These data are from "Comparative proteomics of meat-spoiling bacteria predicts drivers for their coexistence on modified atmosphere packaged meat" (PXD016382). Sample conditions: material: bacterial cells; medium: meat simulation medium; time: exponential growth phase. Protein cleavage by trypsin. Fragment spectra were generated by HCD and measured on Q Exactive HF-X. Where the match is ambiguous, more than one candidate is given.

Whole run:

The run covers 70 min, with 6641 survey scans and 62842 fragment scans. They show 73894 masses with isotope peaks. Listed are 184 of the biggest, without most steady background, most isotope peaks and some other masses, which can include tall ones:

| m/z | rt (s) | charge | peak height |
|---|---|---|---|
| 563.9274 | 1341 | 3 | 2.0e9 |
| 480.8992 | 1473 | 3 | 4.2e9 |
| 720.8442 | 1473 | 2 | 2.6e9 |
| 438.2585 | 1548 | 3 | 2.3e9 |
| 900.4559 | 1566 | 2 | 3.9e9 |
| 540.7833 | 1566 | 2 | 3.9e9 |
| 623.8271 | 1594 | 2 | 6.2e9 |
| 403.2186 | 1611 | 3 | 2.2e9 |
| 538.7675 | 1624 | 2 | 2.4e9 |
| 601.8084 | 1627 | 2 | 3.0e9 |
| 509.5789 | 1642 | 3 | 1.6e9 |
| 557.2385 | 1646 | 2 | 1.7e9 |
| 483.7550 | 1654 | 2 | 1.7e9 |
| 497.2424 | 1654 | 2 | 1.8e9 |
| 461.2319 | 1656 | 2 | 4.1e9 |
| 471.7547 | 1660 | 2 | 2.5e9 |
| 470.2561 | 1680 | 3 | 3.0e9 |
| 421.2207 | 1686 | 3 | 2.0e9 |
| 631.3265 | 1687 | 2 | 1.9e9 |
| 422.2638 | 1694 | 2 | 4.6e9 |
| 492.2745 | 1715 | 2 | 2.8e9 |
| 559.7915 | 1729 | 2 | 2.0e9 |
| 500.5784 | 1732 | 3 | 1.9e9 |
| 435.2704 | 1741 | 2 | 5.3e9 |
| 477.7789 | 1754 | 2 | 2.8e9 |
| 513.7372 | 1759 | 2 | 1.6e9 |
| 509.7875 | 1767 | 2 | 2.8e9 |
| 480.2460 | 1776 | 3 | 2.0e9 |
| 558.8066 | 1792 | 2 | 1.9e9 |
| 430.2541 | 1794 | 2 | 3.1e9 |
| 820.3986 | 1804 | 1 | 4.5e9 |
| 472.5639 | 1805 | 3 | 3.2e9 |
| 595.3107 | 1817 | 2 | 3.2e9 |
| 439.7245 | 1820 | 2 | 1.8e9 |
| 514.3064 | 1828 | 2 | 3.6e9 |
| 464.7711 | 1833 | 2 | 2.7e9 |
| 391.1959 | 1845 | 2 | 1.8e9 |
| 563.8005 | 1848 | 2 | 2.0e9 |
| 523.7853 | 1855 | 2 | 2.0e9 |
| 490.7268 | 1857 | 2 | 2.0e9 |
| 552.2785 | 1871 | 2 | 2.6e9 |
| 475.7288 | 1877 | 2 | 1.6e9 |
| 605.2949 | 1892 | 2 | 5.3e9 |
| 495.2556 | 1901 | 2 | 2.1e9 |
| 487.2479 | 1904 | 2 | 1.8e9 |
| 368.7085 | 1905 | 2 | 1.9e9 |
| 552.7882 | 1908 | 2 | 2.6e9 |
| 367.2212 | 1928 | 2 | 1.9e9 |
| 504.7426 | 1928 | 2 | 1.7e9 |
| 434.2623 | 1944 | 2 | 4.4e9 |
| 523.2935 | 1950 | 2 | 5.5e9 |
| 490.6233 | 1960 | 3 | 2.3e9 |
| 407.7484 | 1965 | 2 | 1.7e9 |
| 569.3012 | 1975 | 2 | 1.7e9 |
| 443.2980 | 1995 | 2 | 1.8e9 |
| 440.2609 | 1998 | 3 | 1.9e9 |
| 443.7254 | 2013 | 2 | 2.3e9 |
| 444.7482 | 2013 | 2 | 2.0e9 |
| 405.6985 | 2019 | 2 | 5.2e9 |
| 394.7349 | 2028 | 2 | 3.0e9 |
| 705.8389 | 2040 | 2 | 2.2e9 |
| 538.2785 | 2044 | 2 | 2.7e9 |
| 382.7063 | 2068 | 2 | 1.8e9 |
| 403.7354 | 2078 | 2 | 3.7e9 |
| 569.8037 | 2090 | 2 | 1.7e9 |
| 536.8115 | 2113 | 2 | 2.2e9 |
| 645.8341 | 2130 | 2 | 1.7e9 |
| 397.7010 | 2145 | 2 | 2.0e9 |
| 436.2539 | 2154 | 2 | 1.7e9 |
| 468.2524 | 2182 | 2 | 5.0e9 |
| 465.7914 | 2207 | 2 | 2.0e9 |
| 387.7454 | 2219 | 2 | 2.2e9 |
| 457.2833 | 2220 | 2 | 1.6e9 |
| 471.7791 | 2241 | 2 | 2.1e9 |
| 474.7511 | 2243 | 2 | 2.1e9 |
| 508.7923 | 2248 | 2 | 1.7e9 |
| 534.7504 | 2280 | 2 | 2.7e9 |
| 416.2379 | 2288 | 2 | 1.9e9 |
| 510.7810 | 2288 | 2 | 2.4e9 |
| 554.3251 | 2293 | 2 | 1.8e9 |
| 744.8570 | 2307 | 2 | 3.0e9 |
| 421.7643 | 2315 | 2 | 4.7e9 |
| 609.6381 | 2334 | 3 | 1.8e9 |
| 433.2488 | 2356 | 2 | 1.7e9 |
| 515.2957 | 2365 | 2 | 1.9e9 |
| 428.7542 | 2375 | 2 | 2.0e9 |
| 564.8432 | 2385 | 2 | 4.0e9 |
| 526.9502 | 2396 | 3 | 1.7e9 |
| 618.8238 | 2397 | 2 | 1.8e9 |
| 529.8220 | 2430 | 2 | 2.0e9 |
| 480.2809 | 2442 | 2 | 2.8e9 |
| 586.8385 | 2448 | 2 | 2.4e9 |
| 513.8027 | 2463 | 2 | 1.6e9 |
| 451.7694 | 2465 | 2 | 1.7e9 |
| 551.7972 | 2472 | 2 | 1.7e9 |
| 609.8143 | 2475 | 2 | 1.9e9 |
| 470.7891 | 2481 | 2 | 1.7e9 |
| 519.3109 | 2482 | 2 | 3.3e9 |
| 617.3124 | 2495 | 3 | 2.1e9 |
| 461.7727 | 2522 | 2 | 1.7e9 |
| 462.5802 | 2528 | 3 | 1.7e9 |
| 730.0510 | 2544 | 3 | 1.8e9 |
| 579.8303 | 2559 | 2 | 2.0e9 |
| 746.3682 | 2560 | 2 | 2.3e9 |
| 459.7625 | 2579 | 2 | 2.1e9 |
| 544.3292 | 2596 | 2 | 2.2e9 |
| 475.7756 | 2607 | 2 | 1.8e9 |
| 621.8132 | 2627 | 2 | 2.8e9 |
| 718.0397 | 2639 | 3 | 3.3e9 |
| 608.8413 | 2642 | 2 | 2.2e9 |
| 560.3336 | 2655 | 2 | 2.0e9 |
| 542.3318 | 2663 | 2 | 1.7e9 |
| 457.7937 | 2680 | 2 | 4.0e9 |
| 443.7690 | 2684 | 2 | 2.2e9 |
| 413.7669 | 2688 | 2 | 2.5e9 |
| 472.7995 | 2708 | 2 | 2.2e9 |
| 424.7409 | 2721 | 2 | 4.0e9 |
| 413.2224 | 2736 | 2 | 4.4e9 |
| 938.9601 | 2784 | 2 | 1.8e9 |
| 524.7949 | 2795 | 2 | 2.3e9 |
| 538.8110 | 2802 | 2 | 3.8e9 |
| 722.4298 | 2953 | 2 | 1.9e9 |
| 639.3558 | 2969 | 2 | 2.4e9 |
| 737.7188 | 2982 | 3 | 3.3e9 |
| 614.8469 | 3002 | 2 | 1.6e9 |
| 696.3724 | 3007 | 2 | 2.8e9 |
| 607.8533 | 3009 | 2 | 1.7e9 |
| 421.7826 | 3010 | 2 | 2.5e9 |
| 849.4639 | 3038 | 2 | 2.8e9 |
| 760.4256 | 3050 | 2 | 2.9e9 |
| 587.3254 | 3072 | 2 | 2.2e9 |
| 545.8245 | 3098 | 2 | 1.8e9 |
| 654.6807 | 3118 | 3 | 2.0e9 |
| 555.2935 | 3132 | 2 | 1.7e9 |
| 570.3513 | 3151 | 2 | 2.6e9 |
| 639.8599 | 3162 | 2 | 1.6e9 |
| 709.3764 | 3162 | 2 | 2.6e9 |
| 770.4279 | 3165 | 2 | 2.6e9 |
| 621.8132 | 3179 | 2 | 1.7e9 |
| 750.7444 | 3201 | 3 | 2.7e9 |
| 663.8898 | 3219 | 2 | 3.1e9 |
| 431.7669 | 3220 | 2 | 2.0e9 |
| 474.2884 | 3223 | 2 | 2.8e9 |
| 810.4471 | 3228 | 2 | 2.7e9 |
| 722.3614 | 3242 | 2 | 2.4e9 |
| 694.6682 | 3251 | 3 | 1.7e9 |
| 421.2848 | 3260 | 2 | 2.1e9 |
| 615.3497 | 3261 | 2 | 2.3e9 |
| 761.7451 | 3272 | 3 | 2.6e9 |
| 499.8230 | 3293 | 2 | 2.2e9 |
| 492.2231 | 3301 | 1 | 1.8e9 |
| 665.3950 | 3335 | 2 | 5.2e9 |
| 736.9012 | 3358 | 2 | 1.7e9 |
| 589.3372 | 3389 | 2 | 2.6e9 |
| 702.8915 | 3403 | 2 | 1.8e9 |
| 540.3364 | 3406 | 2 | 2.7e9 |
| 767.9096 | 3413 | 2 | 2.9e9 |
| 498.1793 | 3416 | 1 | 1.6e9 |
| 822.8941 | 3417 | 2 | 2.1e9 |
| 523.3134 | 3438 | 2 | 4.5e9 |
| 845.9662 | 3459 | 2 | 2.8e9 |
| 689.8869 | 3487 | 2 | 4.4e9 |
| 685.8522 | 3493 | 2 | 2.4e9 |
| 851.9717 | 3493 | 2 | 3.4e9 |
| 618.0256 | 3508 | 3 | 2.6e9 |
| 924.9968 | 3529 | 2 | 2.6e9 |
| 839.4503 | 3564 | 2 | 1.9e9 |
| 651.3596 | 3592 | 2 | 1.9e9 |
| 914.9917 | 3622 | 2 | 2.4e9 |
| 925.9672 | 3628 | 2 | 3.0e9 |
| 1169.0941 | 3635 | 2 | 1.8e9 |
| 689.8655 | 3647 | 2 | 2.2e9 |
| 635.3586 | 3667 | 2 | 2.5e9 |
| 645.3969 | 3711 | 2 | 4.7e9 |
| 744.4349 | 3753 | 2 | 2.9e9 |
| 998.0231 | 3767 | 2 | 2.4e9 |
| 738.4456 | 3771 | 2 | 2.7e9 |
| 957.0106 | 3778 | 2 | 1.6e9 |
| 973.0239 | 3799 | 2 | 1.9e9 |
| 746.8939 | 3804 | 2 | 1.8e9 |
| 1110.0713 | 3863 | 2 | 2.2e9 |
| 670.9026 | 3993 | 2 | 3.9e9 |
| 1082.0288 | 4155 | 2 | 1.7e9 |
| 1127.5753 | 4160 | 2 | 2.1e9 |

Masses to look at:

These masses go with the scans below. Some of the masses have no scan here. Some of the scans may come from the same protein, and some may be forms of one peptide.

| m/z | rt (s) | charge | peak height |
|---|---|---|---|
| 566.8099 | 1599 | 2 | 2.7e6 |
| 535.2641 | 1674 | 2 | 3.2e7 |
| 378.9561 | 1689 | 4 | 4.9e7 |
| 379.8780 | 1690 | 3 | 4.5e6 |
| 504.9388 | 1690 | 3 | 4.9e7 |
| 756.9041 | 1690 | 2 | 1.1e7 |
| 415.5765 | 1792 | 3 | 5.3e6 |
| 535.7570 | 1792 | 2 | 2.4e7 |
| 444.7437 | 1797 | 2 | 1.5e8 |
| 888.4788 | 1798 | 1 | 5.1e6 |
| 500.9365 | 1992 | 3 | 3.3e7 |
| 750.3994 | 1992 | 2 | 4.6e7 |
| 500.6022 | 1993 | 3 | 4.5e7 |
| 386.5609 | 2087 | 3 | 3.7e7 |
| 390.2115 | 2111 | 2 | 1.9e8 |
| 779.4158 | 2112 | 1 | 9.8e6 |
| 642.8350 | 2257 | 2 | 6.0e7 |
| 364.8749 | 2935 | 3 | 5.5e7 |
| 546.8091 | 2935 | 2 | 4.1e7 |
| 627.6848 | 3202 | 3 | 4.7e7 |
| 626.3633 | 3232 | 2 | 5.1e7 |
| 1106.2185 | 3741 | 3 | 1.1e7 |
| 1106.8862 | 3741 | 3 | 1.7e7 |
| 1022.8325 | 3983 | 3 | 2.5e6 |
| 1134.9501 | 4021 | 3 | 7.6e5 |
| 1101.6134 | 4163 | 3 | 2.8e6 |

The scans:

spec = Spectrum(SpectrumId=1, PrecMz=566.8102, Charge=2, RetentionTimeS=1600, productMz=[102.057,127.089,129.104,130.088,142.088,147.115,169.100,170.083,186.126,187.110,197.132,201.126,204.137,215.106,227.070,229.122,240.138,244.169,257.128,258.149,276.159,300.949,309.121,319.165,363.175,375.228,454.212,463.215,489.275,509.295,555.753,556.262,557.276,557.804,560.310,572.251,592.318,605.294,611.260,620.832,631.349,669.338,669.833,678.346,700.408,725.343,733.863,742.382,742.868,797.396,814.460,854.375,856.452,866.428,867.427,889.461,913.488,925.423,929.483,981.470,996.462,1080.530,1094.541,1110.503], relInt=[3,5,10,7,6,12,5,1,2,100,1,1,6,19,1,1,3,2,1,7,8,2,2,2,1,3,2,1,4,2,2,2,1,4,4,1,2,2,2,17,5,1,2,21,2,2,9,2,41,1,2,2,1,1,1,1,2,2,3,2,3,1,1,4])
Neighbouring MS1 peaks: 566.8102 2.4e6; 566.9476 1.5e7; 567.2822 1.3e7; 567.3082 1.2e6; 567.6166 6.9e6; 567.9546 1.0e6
Proposed peptides:
1. DRITTINN[+0.9840]GK (confident)
Matched peaks:
129.10 → y1-H2O
130.09 → y1-NH3
147.12 → y1
186.13 → y2-H2O
187.11 → y2-NH3
204.14 → y2
319.17 → y3
509.30 → y9++
557.80 → parent-H2O++
700.41 → b6
814.46 → b7
929.48 → b8

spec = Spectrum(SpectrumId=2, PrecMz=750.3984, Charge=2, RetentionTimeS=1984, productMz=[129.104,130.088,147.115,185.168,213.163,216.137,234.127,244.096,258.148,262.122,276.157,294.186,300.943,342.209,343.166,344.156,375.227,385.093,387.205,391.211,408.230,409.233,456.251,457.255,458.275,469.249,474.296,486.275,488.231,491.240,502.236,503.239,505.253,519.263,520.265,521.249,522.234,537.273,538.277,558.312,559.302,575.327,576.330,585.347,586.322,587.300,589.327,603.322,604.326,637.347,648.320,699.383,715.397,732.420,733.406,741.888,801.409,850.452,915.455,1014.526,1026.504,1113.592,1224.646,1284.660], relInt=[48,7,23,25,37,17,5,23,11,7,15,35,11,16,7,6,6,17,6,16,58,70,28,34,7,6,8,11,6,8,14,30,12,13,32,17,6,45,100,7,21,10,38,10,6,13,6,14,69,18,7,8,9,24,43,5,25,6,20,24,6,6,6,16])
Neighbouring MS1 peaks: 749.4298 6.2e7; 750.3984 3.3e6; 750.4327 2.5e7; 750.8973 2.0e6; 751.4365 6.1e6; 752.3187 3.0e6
Proposed peptides:
1. SKGNVVNPDDVVEK (confident)
Matched peaks:
129.10 → y1-H2O
130.09 → y1-NH3
147.12 → y1
216.14 → b2
258.15 → y2-H2O
276.16 → y2
375.23 → y3
387.21 → b4
458.28 → a5
469.25 → b5-NH3
474.30 → y4
486.28 → b5
585.35 → b6
589.33 → y5
699.38 → b7
741.89 → parent-NH3++
801.41 → y7
915.46 → y8
1014.53 → y9
1026.50 → b10
1113.59 → y10
1224.65 → b12
1284.66 → y12

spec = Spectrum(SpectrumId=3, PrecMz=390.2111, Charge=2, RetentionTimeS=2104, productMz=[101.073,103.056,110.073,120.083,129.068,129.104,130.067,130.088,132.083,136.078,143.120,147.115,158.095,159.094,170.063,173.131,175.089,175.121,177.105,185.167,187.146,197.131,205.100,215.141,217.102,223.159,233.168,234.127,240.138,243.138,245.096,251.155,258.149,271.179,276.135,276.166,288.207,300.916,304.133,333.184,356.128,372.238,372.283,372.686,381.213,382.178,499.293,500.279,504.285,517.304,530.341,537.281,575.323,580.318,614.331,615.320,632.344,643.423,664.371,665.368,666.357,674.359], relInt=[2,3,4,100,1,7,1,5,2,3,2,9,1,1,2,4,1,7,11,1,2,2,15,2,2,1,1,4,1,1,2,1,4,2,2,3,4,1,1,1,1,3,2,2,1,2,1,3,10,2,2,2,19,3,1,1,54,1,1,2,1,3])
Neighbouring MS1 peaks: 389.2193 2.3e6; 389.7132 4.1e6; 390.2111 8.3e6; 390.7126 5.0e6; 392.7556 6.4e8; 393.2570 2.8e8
Proposed peptides:
1. FGADTLR (fairly confident)
Matched peaks:
101.07 → internal-GA-CO
120.08 → imm(F)
129.07 → internal-GA
158.10 → y1-NH3
175.12 → y1
177.11 → a2
187.15 → internal-TL-CO
197.13 → internal-TL-H2O
205.10 → b2
215.14 → internal-TL
271.18 → y2-NH3
276.14 → b3
288.21 → y2
504.29 → y4
575.32 → y5
614.33 → y6-H2O
615.32 → y6-NH3
632.34 → y6

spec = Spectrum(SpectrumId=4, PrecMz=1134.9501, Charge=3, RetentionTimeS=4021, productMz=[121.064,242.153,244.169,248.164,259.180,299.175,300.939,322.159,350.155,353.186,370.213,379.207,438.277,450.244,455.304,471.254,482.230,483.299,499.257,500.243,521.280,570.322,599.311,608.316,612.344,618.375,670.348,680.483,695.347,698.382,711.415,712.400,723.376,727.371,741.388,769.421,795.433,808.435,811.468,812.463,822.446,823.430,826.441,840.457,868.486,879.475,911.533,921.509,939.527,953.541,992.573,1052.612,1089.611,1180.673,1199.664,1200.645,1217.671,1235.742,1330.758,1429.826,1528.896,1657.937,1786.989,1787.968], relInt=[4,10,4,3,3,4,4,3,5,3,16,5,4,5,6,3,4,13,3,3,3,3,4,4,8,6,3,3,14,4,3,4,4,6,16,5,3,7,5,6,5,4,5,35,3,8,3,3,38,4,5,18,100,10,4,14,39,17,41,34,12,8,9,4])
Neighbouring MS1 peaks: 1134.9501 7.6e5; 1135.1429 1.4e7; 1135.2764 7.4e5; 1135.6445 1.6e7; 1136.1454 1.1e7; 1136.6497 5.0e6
Proposed peptides:
1. YWGEPIPVIHWEDGTTTALPESELPLLLPK isolated at M+1 (doubtful)
Matched peaks:
244.17 → y2
322.16 → a2
350.16 → b2
618.38 → y11++
680.48 → y6
939.53 → y18-NH3++
1235.74 → y11

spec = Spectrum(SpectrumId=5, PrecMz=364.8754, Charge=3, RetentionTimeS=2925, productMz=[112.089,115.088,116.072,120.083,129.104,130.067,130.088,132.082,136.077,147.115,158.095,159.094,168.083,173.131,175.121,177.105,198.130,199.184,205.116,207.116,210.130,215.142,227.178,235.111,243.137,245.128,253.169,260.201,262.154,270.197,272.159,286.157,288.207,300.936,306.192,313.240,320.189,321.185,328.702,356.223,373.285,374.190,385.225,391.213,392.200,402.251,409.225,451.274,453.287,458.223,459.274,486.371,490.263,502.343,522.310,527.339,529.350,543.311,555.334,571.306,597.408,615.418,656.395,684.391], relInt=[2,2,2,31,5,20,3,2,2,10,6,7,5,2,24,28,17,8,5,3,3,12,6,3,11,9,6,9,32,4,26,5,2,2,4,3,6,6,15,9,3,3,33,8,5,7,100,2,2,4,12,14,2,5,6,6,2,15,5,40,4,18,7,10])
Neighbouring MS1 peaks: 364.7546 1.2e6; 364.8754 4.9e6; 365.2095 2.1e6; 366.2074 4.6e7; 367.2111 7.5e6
Proposed peptides:
1. LRDWLFSR (leaning)
2. LRDWIFSR (doubtful)
The I/L forms fit the peaks equally well.
Matched peaks, assuming the first:
112.09 → imm(R-NH3)
120.08 → imm(F)
158.10 → y1-NH3
159.09 → imm(W)
175.12 → y1
205.12 → y3++
207.12 → internal-FS-CO
235.11 → internal-FS
245.13 → y2-NH3
253.17 → b2-NH3
262.15 → y2
270.20 → b2
286.16 → b4++
385.23 → b3
391.21 → y3-H2O
392.20 → y3-NH3
409.23 → y3
458.22 → internal-RDW
490.26 → y7++
522.31 → y4
543.31 → a4
571.31 → b4
656.40 → a5
684.39 → b5

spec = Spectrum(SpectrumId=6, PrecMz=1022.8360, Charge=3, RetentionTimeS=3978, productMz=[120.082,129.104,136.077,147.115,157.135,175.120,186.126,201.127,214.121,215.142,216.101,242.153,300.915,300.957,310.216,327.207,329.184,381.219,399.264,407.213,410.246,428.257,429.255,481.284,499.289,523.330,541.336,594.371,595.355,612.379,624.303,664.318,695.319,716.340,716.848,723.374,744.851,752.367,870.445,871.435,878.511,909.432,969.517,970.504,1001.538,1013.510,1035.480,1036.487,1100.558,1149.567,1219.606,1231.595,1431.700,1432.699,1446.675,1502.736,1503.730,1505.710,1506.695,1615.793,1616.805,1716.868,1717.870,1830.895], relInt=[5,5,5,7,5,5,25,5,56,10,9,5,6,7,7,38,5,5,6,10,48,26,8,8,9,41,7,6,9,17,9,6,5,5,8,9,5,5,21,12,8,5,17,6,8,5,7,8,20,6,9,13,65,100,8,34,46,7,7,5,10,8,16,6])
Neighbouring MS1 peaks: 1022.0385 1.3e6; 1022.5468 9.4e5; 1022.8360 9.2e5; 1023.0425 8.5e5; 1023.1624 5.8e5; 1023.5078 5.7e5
Proposed peptides:
1. VTEDYQSLHFNTAISQMMVFVNEAYK isolated at M+1 (fairly confident)
Matched peaks:
120.08 → imm(F)
129.10 → y1-H2O
136.08 → imm(Y)
147.12 → y1
201.13 → b2
381.22 → y3
624.30 → y5
723.37 → y6
744.85 → b13-H2O++
870.45 → y7
909.43 → b16-NH3++
969.52 → y8
1100.56 → y9
1231.60 → y10
1446.68 → y12
1506.70 → b13

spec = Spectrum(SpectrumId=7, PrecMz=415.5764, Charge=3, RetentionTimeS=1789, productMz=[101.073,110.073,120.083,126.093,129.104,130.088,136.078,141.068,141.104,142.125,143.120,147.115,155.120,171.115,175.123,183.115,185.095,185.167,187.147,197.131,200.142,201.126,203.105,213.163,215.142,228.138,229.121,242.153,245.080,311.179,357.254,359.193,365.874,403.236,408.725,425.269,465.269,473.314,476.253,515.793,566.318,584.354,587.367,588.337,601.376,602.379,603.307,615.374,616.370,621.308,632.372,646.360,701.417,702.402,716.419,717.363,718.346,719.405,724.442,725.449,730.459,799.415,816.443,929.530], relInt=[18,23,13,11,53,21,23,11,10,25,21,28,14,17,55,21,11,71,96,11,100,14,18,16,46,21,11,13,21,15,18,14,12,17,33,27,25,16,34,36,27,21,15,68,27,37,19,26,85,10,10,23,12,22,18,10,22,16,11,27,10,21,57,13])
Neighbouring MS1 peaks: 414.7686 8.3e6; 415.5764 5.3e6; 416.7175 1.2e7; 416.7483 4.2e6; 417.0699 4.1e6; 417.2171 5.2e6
Proposed peptides:
1. ITTINNGKLDR (confident)
Matched peaks:
175.12 → y1
187.15 → a2
197.13 → b2-H2O
215.14 → b2
403.24 → y3
408.73 → y7++
465.27 → y8++
515.79 → y9++
566.32 → y10++
702.40 → y6
799.42 → y7-NH3
816.44 → y7
929.53 → y8

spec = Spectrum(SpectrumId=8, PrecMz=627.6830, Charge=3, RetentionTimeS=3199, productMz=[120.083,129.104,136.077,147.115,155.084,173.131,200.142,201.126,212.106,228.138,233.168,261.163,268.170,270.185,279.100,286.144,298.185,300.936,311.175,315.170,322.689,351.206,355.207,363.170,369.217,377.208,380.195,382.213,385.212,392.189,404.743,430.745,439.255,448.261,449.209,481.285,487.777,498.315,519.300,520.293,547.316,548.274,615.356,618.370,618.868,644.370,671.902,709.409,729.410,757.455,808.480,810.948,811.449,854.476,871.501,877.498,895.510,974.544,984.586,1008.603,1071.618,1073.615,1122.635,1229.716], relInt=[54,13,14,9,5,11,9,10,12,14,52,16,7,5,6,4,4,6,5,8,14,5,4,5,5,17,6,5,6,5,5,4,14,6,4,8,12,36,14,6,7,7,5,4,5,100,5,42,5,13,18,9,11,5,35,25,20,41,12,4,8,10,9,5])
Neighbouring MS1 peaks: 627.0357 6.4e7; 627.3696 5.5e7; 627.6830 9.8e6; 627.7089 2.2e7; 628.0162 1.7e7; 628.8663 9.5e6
Proposed peptides:
1. FLYDIGVVPTKEPFQK (leaning)
2. FLYDLGVVPTKEPFQK (doubtful)
The I/L forms fit the peaks equally well.
Matched peaks, assuming the first:
120.08 → imm(F)
129.10 → y1-H2O
136.08 → imm(Y)
147.12 → y1
233.17 → a2
261.16 → b2
270.19 → internal-IGV
286.14 → internal-DIG
385.21 → internal-DIGV
392.19 → internal-LYD
449.21 → internal-YDIG
487.78 → y8++
519.30 → y4
615.36 → y11++
671.90 → y12++
729.41 → y13++
810.95 → y14++
811.45 → y14++ iso1
877.50 → y7
974.54 → y8
1073.62 → y9
1229.72 → y11
Looks chimeric with: KGVNVPNVSINLPGITEK/3 at m/z 627.04, with y3 377.21, y5 547.32, y6 644.37, b7 709.41, y7 757.46, b8 808.48, y8 871.50, b9 895.51, y9 984.59, b10 1008.60, y10 1071.62, b11 1122.64

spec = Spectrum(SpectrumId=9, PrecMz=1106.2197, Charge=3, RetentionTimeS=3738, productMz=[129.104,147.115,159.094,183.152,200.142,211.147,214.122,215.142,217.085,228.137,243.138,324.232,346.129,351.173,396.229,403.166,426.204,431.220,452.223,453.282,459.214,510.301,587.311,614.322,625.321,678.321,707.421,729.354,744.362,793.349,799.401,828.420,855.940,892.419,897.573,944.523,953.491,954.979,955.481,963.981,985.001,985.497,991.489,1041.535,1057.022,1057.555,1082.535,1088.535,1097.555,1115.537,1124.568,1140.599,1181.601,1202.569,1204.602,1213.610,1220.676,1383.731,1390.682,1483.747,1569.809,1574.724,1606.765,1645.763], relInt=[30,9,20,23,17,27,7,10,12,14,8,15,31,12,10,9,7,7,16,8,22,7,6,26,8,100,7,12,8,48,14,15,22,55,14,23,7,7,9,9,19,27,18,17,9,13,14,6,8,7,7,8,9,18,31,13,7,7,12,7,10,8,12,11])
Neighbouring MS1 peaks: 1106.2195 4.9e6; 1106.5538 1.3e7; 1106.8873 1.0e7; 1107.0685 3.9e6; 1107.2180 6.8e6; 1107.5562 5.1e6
Proposed peptides:
1. TN[+0.9840]EIKPSGTGESPLANISEWVNVVDPETGM[+15.9949]K (fairly confident)
Matched peaks:
129.10 → y1-H2O
147.12 → y1
159.09 → imm(W)
183.15 → internal-PL-CO
200.14 → internal-NI-CO
211.15 → internal-PL
214.12 → internal-VN
215.14 → internal-EI-CO
217.09 → b2
228.14 → internal-NI
243.14 → internal-EI
346.13 → b3
351.17 → y3
396.23 → internal-PLAN
403.17 → internal-SEW
431.22 → a4
452.22 → y4
459.21 → b4
587.31 → b5
614.32 → y6-CH4SO
678.32 → y6
729.35 → y7-CH4SO
793.35 → y7
799.40 → b16++
828.42 → b8
855.94 → b17++
892.42 → y8
954.98 → b19-H2O++
955.48 → b19-H2O++ iso1
963.98 → b19++
991.49 → y9
1041.54 → y10-CH4SO
1057.02 → b20++
1097.56 → b21-H2O++
1115.54 → b11
1140.60 → y11-CH4SO
1202.57 → b12
1204.60 → y11
1390.68 → y12
1483.75 → b15
1606.77 → y14

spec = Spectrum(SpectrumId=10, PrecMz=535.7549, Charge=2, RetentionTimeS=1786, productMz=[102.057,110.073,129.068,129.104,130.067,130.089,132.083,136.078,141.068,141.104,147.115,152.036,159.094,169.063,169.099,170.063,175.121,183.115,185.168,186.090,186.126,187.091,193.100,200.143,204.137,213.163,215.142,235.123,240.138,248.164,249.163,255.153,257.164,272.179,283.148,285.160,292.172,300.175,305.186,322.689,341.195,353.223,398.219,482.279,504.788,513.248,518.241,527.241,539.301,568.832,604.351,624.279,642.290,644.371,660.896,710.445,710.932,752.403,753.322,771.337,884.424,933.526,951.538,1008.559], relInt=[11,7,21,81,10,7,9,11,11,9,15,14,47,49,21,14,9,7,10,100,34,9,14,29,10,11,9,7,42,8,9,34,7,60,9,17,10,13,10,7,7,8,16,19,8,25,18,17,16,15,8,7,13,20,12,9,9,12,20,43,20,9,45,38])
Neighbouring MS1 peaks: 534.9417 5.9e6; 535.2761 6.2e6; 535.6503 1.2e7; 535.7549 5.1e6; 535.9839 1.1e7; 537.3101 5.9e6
Proposed peptides:
1. WLEEN[+0.9840]GHGK (confident)
Matched peaks:
102.06 → imm(E)
110.07 → imm(H)
129.10 → y1-H2O
130.09 → y1-NH3
147.12 → y1
159.09 → imm(W)
186.13 → y2-H2O
204.14 → y2
272.18 → a2
300.18 → b2
341.20 → y3
398.22 → y4
513.25 → y5
527.24 → parent-NH3++
624.28 → y6-H2O
642.29 → y6
753.32 → y7-H2O
771.34 → y7
884.42 → y8

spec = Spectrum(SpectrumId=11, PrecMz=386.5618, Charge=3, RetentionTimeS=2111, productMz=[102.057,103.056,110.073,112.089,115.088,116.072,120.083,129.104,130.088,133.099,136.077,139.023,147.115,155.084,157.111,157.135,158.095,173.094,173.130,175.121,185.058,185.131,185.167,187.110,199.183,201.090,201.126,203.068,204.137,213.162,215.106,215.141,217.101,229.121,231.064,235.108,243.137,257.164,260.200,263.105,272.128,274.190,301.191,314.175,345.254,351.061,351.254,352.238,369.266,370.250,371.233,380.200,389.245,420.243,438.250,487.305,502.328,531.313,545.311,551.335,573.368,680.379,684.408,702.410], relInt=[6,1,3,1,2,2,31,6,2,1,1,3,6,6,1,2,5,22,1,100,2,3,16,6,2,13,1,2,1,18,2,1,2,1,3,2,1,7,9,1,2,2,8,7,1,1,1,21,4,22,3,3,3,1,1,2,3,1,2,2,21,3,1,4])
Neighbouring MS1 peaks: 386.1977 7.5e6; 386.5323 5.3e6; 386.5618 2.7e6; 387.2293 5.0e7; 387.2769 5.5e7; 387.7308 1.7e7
Proposed peptides:
1. LVVDEEGKLR (doubtful)
Matched peaks:
158.10 → y1-NH3
175.12 → y1
185.17 → a2
213.16 → b2

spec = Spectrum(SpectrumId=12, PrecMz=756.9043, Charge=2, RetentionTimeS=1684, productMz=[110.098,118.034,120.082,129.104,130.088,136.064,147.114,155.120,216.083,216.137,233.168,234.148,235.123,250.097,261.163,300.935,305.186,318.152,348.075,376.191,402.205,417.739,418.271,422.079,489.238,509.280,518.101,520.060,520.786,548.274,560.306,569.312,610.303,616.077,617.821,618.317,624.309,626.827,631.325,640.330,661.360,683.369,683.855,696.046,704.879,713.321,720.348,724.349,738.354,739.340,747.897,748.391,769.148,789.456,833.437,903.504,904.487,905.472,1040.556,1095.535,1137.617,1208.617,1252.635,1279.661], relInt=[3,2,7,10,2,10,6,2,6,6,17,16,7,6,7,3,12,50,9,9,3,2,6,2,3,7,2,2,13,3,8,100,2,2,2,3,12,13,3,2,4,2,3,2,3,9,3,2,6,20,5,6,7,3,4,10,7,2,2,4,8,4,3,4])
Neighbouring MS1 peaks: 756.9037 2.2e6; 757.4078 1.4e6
Proposed peptides:
1. FIDPHNKNEIASK (confident)
Matched peaks:
120.08 → imm(F)
129.10 → y1-H2O
130.09 → y1-NH3
147.11 → y1
216.14 → y2-H2O
233.17 → a2
234.15 → y2
235.12 → internal-PH
261.16 → b2
305.19 → y3
376.19 → b3
418.27 → y4
520.79 → y9++
548.27 → b9++
560.31 → y10-H2O++
569.31 → y10++
610.30 → b5
617.82 → y11-H2O++
618.32 → y11-NH3++
626.83 → y11++
631.33 → b11-H2O++
640.33 → b11++
661.36 → y6
683.37 → y12++
683.86 → b12++
720.35 → internal-PHNKNE
724.35 → b6
747.90 → parent-H2O++
748.39 → parent-NH3++
789.46 → y7
903.50 → y8
1040.56 → y9
1095.54 → b9
1137.62 → y10
1208.62 → b10
1252.64 → y11
1279.66 → b11

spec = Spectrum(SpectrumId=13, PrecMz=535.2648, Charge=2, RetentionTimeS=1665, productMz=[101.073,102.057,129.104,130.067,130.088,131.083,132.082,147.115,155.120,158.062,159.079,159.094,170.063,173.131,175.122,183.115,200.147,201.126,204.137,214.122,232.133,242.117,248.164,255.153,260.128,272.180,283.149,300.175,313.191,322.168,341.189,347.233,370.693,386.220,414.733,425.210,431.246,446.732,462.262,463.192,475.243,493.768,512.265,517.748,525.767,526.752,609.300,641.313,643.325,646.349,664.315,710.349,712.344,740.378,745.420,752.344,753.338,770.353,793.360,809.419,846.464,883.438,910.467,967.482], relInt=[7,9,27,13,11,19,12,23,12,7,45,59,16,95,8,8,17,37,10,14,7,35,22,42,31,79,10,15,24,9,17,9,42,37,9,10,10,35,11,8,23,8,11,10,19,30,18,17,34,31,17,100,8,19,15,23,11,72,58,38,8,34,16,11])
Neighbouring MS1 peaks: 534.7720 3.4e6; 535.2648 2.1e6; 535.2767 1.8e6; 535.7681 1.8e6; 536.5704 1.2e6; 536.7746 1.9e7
Relative to scan 10, the neutral mass is about 0.98 Da lighter. Recurring here: scan 10's b2, y1 and y2. Moved by the same mass: scan 10's y5 to 512.27, y6 to 641.31, y7 to 770.35, y8 to 883.44.
Proposed peptides:
1. WLEENGHGK (confident)
Matched peaks:
102.06 → imm(E)
129.10 → y1-H2O
130.09 → y1-NH3
147.12 → y1
159.09 → imm(W)
204.14 → y2
272.18 → a2
300.18 → b2
512.27 → y5
526.75 → parent-NH3++
641.31 → y6
752.34 → y7-H2O
770.35 → y7
883.44 → y8
Looks chimeric with: TGTVTM[+15.9949]DVTK/2 at m/z 534.77, with b2 159.08, y2 248.16, b3 260.13, y3 347.23, y4 462.26, y5 609.30, y6 710.35, y7 809.42, y8 910.47

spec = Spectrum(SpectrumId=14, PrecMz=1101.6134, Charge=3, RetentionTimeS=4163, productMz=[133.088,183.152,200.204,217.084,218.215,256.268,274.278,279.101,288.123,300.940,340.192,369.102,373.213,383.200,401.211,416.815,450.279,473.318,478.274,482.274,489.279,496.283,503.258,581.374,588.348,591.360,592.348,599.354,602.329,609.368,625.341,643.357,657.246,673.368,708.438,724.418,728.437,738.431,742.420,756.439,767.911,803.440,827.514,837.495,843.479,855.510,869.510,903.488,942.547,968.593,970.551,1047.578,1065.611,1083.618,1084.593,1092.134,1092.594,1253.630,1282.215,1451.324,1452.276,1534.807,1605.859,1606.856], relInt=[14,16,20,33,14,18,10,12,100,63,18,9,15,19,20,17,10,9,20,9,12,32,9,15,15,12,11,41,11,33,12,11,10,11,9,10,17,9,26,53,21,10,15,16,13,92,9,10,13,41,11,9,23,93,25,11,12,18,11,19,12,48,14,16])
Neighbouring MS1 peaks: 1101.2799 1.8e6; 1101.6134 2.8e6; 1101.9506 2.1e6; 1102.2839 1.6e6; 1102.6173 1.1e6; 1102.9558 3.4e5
Proposed peptides:
1. TDALPIEYVAGLVQLLAPIAPHVSEELWEK isolated at M+1 (tentative)
Matched peaks:
217.08 → b2
288.12 → b3
373.21 → a4
383.20 → b4-H2O
401.21 → b4
767.91 → y13++
1253.63 → y10
1451.32 → y26++
1534.81 → y13
1605.86 → y14
1606.86 → y14 iso1

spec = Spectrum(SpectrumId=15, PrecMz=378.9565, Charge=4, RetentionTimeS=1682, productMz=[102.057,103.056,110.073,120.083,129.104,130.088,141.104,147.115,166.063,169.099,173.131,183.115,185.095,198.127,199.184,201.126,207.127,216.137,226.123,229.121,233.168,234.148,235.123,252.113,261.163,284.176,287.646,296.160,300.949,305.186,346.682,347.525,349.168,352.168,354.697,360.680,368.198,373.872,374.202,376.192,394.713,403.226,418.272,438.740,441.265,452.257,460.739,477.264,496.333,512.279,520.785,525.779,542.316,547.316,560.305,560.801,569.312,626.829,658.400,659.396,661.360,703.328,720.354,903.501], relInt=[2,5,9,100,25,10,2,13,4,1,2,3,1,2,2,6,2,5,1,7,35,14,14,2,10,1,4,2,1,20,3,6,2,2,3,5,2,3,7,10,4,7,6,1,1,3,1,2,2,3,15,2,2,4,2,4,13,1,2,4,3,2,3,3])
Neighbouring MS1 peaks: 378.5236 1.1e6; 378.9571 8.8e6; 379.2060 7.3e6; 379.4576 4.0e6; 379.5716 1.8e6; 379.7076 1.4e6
Same neutral mass as scan 12, in a different charge state and at about the same time. Shared peaks include scan 12's y2, y3, y4, y6, y8, y9++, y10++ and y11++.
Proposed peptides:
1. FIDPHNKNEIASK (confident)
Matched peaks:
102.06 → imm(E)
110.07 → imm(H)
120.08 → imm(F)
129.10 → y1-H2O
130.09 → y1-NH3
147.12 → y1
201.13 → y4-NH3++
207.13 → internal-PH-CO
216.14 → y2-H2O
229.12 → internal-ID
233.17 → a2
234.15 → y2
235.12 → internal-PH
252.11 → internal-HN
261.16 → b2
305.19 → y3
347.53 → y9+++
349.17 → internal-PHN
376.19 → b3
418.27 → y4
452.26 → y8++
477.26 → internal-PHNK
520.79 → y9++
547.32 → y5
560.31 → y10-H2O++
560.80 → y10-NH3++
569.31 → y10++
626.83 → y11++
661.36 → y6
720.35 → internal-PHNKNE
903.50 → y8

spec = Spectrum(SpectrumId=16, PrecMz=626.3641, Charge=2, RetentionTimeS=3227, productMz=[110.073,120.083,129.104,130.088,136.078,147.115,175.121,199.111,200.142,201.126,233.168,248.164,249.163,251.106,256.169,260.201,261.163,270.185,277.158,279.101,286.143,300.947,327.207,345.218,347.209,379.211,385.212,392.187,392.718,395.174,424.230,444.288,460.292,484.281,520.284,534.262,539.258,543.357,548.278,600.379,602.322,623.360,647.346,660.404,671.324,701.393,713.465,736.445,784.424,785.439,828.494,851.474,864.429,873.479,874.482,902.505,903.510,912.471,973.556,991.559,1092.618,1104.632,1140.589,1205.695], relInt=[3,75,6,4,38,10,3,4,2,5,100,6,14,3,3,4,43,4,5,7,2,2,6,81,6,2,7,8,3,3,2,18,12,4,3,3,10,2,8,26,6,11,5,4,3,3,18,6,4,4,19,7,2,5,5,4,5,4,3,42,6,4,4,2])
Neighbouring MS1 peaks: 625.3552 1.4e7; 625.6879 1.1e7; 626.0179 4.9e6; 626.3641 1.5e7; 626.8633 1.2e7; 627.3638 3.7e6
Proposed peptides:
1. FLYDIGVVPTK (leaning)
2. FLYDLGVVPTK (doubtful)
The I/L forms fit the peaks equally well.
Matched peaks, assuming the first:
120.08 → imm(F)
129.10 → y1-H2O
130.09 → y1-NH3
136.08 → imm(Y)
147.12 → y1
199.11 → internal-PT
233.17 → a2
248.16 → y2
251.11 → internal-YD-CO
256.17 → internal-GVV
261.16 → b2
270.19 → internal-IGV
279.10 → internal-YD
286.14 → internal-DIG
327.21 → y3-H2O
345.22 → y3
385.21 → internal-DIGV
392.19 → internal-LYD
424.23 → b3
444.29 → y4
539.26 → b4
543.36 → y5
600.38 → y6
713.47 → y7
828.49 → y8
973.56 → y9-H2O
991.56 → y9
Looks chimeric with: IYEQHLGAIDLYLTAR/3 at m/z 626.02, with y1 175.12, b2 277.16, y3 347.21, y4 460.29, b4 534.26, y5 623.36, b5 671.32, y6 736.45, y7 851.47, b8 912.47, y10 1092.62, b10 1140.59

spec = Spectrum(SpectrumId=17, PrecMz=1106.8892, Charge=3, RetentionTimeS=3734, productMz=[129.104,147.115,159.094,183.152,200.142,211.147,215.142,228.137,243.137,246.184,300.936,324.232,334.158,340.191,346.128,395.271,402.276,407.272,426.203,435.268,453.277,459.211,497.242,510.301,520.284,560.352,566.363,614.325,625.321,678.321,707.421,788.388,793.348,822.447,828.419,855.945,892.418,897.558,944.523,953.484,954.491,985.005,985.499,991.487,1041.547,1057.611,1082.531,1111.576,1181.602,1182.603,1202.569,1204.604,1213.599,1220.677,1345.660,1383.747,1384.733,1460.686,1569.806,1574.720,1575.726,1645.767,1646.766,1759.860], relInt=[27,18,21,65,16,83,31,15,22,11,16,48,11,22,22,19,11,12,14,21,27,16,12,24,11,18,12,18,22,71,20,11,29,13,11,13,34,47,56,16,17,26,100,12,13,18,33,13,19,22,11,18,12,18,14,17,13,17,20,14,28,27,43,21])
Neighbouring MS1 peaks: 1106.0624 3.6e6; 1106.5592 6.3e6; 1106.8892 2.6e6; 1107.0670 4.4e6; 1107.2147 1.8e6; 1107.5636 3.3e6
Proposed peptides:
1. TN[+0.9840]EIKPSGTGESPLANISEWVNVVDPETGM[+15.9949]K isolated at M+2 (fairly confident)
Matched peaks:
129.10 → y1-H2O
147.12 → y1
159.09 → imm(W)
346.13 → b3
459.21 → b4
614.33 → y6-CH4SO
678.32 → y6
793.35 → y7
828.42 → b8
855.95 → b17++
892.42 → y8
991.49 → y9
1202.57 → b12
1204.60 → y11

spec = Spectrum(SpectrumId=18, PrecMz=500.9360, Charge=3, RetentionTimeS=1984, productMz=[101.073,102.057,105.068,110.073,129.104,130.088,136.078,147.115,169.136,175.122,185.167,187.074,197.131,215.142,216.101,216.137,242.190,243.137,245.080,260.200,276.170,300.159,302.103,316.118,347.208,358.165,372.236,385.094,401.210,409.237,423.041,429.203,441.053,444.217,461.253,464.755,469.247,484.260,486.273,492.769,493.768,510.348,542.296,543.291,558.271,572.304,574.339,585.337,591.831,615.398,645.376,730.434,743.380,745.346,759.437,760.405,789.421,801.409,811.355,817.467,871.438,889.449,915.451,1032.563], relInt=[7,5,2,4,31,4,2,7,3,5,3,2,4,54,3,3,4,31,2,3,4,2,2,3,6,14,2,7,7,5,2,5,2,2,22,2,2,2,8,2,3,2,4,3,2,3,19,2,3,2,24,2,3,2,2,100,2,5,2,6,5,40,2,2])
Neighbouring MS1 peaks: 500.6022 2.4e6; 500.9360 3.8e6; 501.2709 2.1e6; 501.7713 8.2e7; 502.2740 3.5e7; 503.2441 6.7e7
Proposed peptides:
1. SKGNVVNPDDVVEK isolated at M+1 (fairly confident)
Matched peaks:
102.06 → imm(E)
129.10 → y1-H2O
130.09 → y1-NH3
147.12 → y1
216.14 → b2
401.21 → y7++
469.25 → b5-NH3
486.27 → b5
572.30 → y5-NH3
585.34 → b6
801.41 → y7
915.45 → y8

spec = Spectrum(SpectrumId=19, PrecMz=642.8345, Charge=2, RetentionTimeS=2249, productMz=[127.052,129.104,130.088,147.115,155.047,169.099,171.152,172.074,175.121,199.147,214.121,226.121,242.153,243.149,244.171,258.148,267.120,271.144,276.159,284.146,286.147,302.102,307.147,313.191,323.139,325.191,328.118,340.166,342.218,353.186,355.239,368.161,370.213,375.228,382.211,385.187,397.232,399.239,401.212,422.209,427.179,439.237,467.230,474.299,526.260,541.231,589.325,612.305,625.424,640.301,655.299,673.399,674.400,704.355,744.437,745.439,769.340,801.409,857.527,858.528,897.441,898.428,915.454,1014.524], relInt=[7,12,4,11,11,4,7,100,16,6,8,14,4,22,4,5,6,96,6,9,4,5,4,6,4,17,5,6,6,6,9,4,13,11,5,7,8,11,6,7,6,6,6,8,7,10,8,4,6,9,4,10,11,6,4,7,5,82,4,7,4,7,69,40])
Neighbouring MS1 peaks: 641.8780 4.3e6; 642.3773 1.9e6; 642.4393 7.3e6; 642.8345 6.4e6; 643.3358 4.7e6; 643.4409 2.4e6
Compared with scan 2, this peptide measures about 215.13 Da lighter. Shared peaks include that scan's y1, y2, y3, y4, y5, y7, y8 and y9. Shifted by that mass: scan 2's b4 to 172.07 (b2 here), b5 to 271.14 (b3 here), b6 to 370.21 (b4 here).
Proposed peptides:
1. GNVVNPDDVVEK (confident)
Matched peaks:
129.10 → y1-H2O
130.09 → y1-NH3
147.12 → y1
155.05 → b2-NH3
171.15 → internal-VV-CO
172.07 → b2
199.15 → internal-VV
214.12 → internal-NV
243.15 → a3
258.15 → y2-H2O
271.14 → b3
276.16 → y2
313.19 → internal-NVV
328.12 → internal-PDD
342.22 → a4
353.19 → b4-NH3
370.21 → b4
375.23 → y3
401.21 → y7++
467.23 → b5-NH3
474.30 → y4
526.26 → internal-PDDVV
589.33 → y5
655.30 → internal-PDDVVE
704.36 → y6
801.41 → y7
897.44 → y8-H2O
898.43 → y8-NH3
915.45 → y8
1014.52 → y9

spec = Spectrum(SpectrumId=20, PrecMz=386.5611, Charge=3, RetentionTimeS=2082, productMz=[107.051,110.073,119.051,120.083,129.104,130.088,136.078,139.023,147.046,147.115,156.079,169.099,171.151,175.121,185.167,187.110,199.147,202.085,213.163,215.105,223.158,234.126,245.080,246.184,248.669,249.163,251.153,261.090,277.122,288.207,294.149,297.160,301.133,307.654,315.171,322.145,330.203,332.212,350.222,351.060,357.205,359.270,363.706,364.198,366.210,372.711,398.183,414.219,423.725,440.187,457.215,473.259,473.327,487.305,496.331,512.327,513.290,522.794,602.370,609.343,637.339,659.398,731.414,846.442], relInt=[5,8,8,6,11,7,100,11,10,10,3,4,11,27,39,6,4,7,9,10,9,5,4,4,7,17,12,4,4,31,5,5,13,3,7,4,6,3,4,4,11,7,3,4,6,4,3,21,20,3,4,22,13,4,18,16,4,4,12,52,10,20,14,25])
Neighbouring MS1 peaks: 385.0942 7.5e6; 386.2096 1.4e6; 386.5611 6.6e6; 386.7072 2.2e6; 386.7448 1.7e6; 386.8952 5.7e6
Proposed peptides:
1. LVVDEEGKLR (confident)
Matched peaks:
175.12 → y1
185.17 → a2
213.16 → b2
288.21 → y2
297.16 → internal-EGK-H2O
315.17 → internal-EGK
357.21 → y6-H2O++
366.21 → y6++
423.73 → y7++
473.26 → y8++
473.33 → y4
522.79 → y9++
602.37 → y5
731.41 → y6
846.44 → y7

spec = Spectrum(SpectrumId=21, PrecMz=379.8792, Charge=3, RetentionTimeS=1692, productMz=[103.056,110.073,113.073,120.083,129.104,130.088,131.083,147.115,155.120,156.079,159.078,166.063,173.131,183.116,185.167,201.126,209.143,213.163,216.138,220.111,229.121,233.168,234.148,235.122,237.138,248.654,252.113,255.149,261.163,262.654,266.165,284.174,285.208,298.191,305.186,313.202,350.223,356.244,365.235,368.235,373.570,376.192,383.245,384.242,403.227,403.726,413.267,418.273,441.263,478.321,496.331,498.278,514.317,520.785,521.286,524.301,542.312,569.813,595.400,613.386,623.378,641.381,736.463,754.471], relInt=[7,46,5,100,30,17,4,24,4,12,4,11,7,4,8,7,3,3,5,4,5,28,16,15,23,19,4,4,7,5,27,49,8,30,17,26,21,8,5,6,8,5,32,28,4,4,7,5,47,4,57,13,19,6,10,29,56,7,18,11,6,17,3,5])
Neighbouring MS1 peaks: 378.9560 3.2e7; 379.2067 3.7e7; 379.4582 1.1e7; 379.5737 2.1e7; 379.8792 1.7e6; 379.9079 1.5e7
Against scan 12, this peptide measures about 375.18 Da lighter. The two peak together, so the shorter may have broken off the longer in the ion source. Shared peaks include scan 12's y1, y2, y3, y4 and y9++. Shifted by that mass: that scan's b5 to 235.12 (b2 here).
Proposed peptides:
1. PHNKNEIASK (leaning)
2. YENRVGLASK isolated at M+1 (doubtful)
The fragments do not clearly separate these candidates.
Matched peaks, assuming the first:
110.07 → imm(H)
129.10 → y1-H2O
130.09 → y1-NH3
147.12 → y1
201.13 → y4-NH3++
216.14 → y2-H2O
234.15 → y2
235.12 → b2
305.19 → y3
418.27 → y4
520.79 → y9++

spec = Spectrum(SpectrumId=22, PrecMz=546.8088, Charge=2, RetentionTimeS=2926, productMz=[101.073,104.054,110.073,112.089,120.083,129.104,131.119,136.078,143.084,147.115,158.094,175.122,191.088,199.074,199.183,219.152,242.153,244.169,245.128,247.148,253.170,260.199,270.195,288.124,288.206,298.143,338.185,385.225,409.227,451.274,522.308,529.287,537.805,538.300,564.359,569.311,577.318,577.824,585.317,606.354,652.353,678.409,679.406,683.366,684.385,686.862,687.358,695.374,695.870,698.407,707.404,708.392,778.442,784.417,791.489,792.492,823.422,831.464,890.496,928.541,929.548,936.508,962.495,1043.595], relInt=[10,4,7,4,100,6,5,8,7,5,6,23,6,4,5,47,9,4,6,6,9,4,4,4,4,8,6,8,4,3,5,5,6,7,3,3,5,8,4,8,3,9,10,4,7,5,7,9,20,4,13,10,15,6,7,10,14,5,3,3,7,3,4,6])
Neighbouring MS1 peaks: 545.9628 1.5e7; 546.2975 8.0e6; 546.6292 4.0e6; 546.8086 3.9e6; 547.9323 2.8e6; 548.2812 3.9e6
Proposed peptides:
1. LRDWLFSR (leaning)
2. LRDWIFSR (doubtful)
The I/L forms fit the peaks equally well.
Matched peaks, assuming the first:
112.09 → imm(R-NH3)
120.08 → imm(F)
158.09 → y1-NH3
175.12 → y1
245.13 → y2-NH3
253.17 → b2-NH3
270.20 → b2
385.23 → b3
409.23 → y3
522.31 → y4
537.81 → parent-H2O++
538.30 → parent-NH3++
684.39 → b5
708.39 → y5
823.42 → y6
831.46 → b6
962.50 → y7-NH3

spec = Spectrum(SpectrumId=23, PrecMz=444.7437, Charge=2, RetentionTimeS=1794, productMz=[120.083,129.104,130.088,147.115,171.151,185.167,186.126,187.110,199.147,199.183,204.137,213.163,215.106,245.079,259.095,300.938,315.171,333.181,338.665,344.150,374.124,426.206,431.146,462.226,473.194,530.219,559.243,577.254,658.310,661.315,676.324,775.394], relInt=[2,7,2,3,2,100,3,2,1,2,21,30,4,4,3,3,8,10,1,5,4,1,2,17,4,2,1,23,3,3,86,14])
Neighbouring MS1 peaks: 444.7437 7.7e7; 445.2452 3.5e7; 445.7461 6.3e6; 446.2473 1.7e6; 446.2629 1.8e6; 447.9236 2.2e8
Compared with scan 20, the neutral mass is about 269.19 Da lighter. The peaks in common include scan 20's b2. Shifted by that mass, divided by the ion's charge: that scan's y4 to 204.14 (y2 here), y5 to 333.18 (y3 here), y6 to 462.23 (y4 here), y7 to 577.25 (y5 here), y8++ to 338.67 (y6++ here).
Proposed peptides:
1. LVVDEEGK (confident)
Matched peaks:
129.10 → y1-H2O
130.09 → y1-NH3
147.12 → y1
171.15 → internal-VV-CO
185.17 → a2
186.13 → y2-H2O
187.11 → y2-NH3
199.15 → internal-VV
204.14 → y2
213.16 → b2
215.11 → internal-VD
245.08 → internal-DE
259.10 → internal-EE
315.17 → y3-H2O
333.18 → y3
338.67 → y6++
344.15 → internal-VDE
374.12 → internal-DEE
431.15 → internal-DEEG
462.23 → y4
473.19 → internal-VDEE
559.24 → y5-H2O
577.25 → y5
658.31 → y6-H2O
676.32 → y6
775.39 → y7

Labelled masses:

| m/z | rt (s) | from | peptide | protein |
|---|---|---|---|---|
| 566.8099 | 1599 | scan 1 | DRITTINN[+0.9840]GK | leuS |
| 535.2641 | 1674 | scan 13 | WLEENGHGK | leuS |
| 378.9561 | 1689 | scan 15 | FIDPHNKNEIASK | leuS |
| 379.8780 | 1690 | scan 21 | PHNKNEIASK (uncertain) | leuS, if the peptide is right |
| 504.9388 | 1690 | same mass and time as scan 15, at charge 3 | FIDPHNKNEIASK | leuS |
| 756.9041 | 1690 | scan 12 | FIDPHNKNEIASK | leuS |
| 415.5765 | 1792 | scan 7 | ITTINNGKLDR | leuS |
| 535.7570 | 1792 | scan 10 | WLEEN[+0.9840]GHGK | leuS |
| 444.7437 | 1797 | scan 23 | LVVDEEGK | leuS |
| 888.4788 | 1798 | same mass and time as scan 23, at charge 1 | LVVDEEGK | leuS |
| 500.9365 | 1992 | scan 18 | SKGNVVNPDDVVEK isolated at M+1 | leuS |
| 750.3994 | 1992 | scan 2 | SKGNVVNPDDVVEK | leuS |
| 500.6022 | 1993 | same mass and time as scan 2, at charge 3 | SKGNVVNPDDVVEK | leuS |
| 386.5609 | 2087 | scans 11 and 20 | LVVDEEGKLR | leuS |
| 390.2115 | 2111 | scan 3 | FGADTLR | leuS |
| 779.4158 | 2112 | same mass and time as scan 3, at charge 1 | FGADTLR | leuS |
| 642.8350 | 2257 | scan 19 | GNVVNPDDVVEK | leuS |
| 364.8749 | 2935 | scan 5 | LRDWLFSR (I or L uncertain) | leuS |
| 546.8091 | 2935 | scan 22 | LRDWLFSR (I or L uncertain) | leuS |
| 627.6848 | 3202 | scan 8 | FLYDIGVVPTKEPFQK (I or L uncertain) | leuS |
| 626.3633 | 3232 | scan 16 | FLYDIGVVPTK (I or L uncertain) | leuS |
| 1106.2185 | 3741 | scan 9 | TN[+0.9840]EIKPSGTGESPLANISEWVNVVDPETGM[+15.9949]K | leuS |
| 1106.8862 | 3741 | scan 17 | TN[+0.9840]EIKPSGTGESPLANISEWVNVVDPETGM[+15.9949]K isolated at M+2 | leuS |
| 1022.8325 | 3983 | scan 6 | VTEDYQSLHFNTAISQMMVFVNEAYK isolated at M+1 | leuS |
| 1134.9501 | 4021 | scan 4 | YWGEPIPVIHWEDGTTTALPESELPLLLPK isolated at M+1 (only a guess) | leuS, if the peptide is right |
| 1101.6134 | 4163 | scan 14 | TDALPIEYVAGLVQLLAPIAPHVSEELWEK isolated at M+1 (uncertain) | leuS, if the peptide is right |

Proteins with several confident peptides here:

- Scans 1, 2, 3, 5, 6, 7, 8, 9, 10, 12, 13, 15, 16, 17, 18, 19, 20, 22 and 23: 14 peptides of Leucine--tRNA ligase (leuS, A0AAW9K734). These scans cover residues 397-405, 412-419, 452-482, 503-515, 547-562, 580-600, 633-655 and 664-689 of its 804 residues. Scans 4, 11, 14 and 21 may belong here too.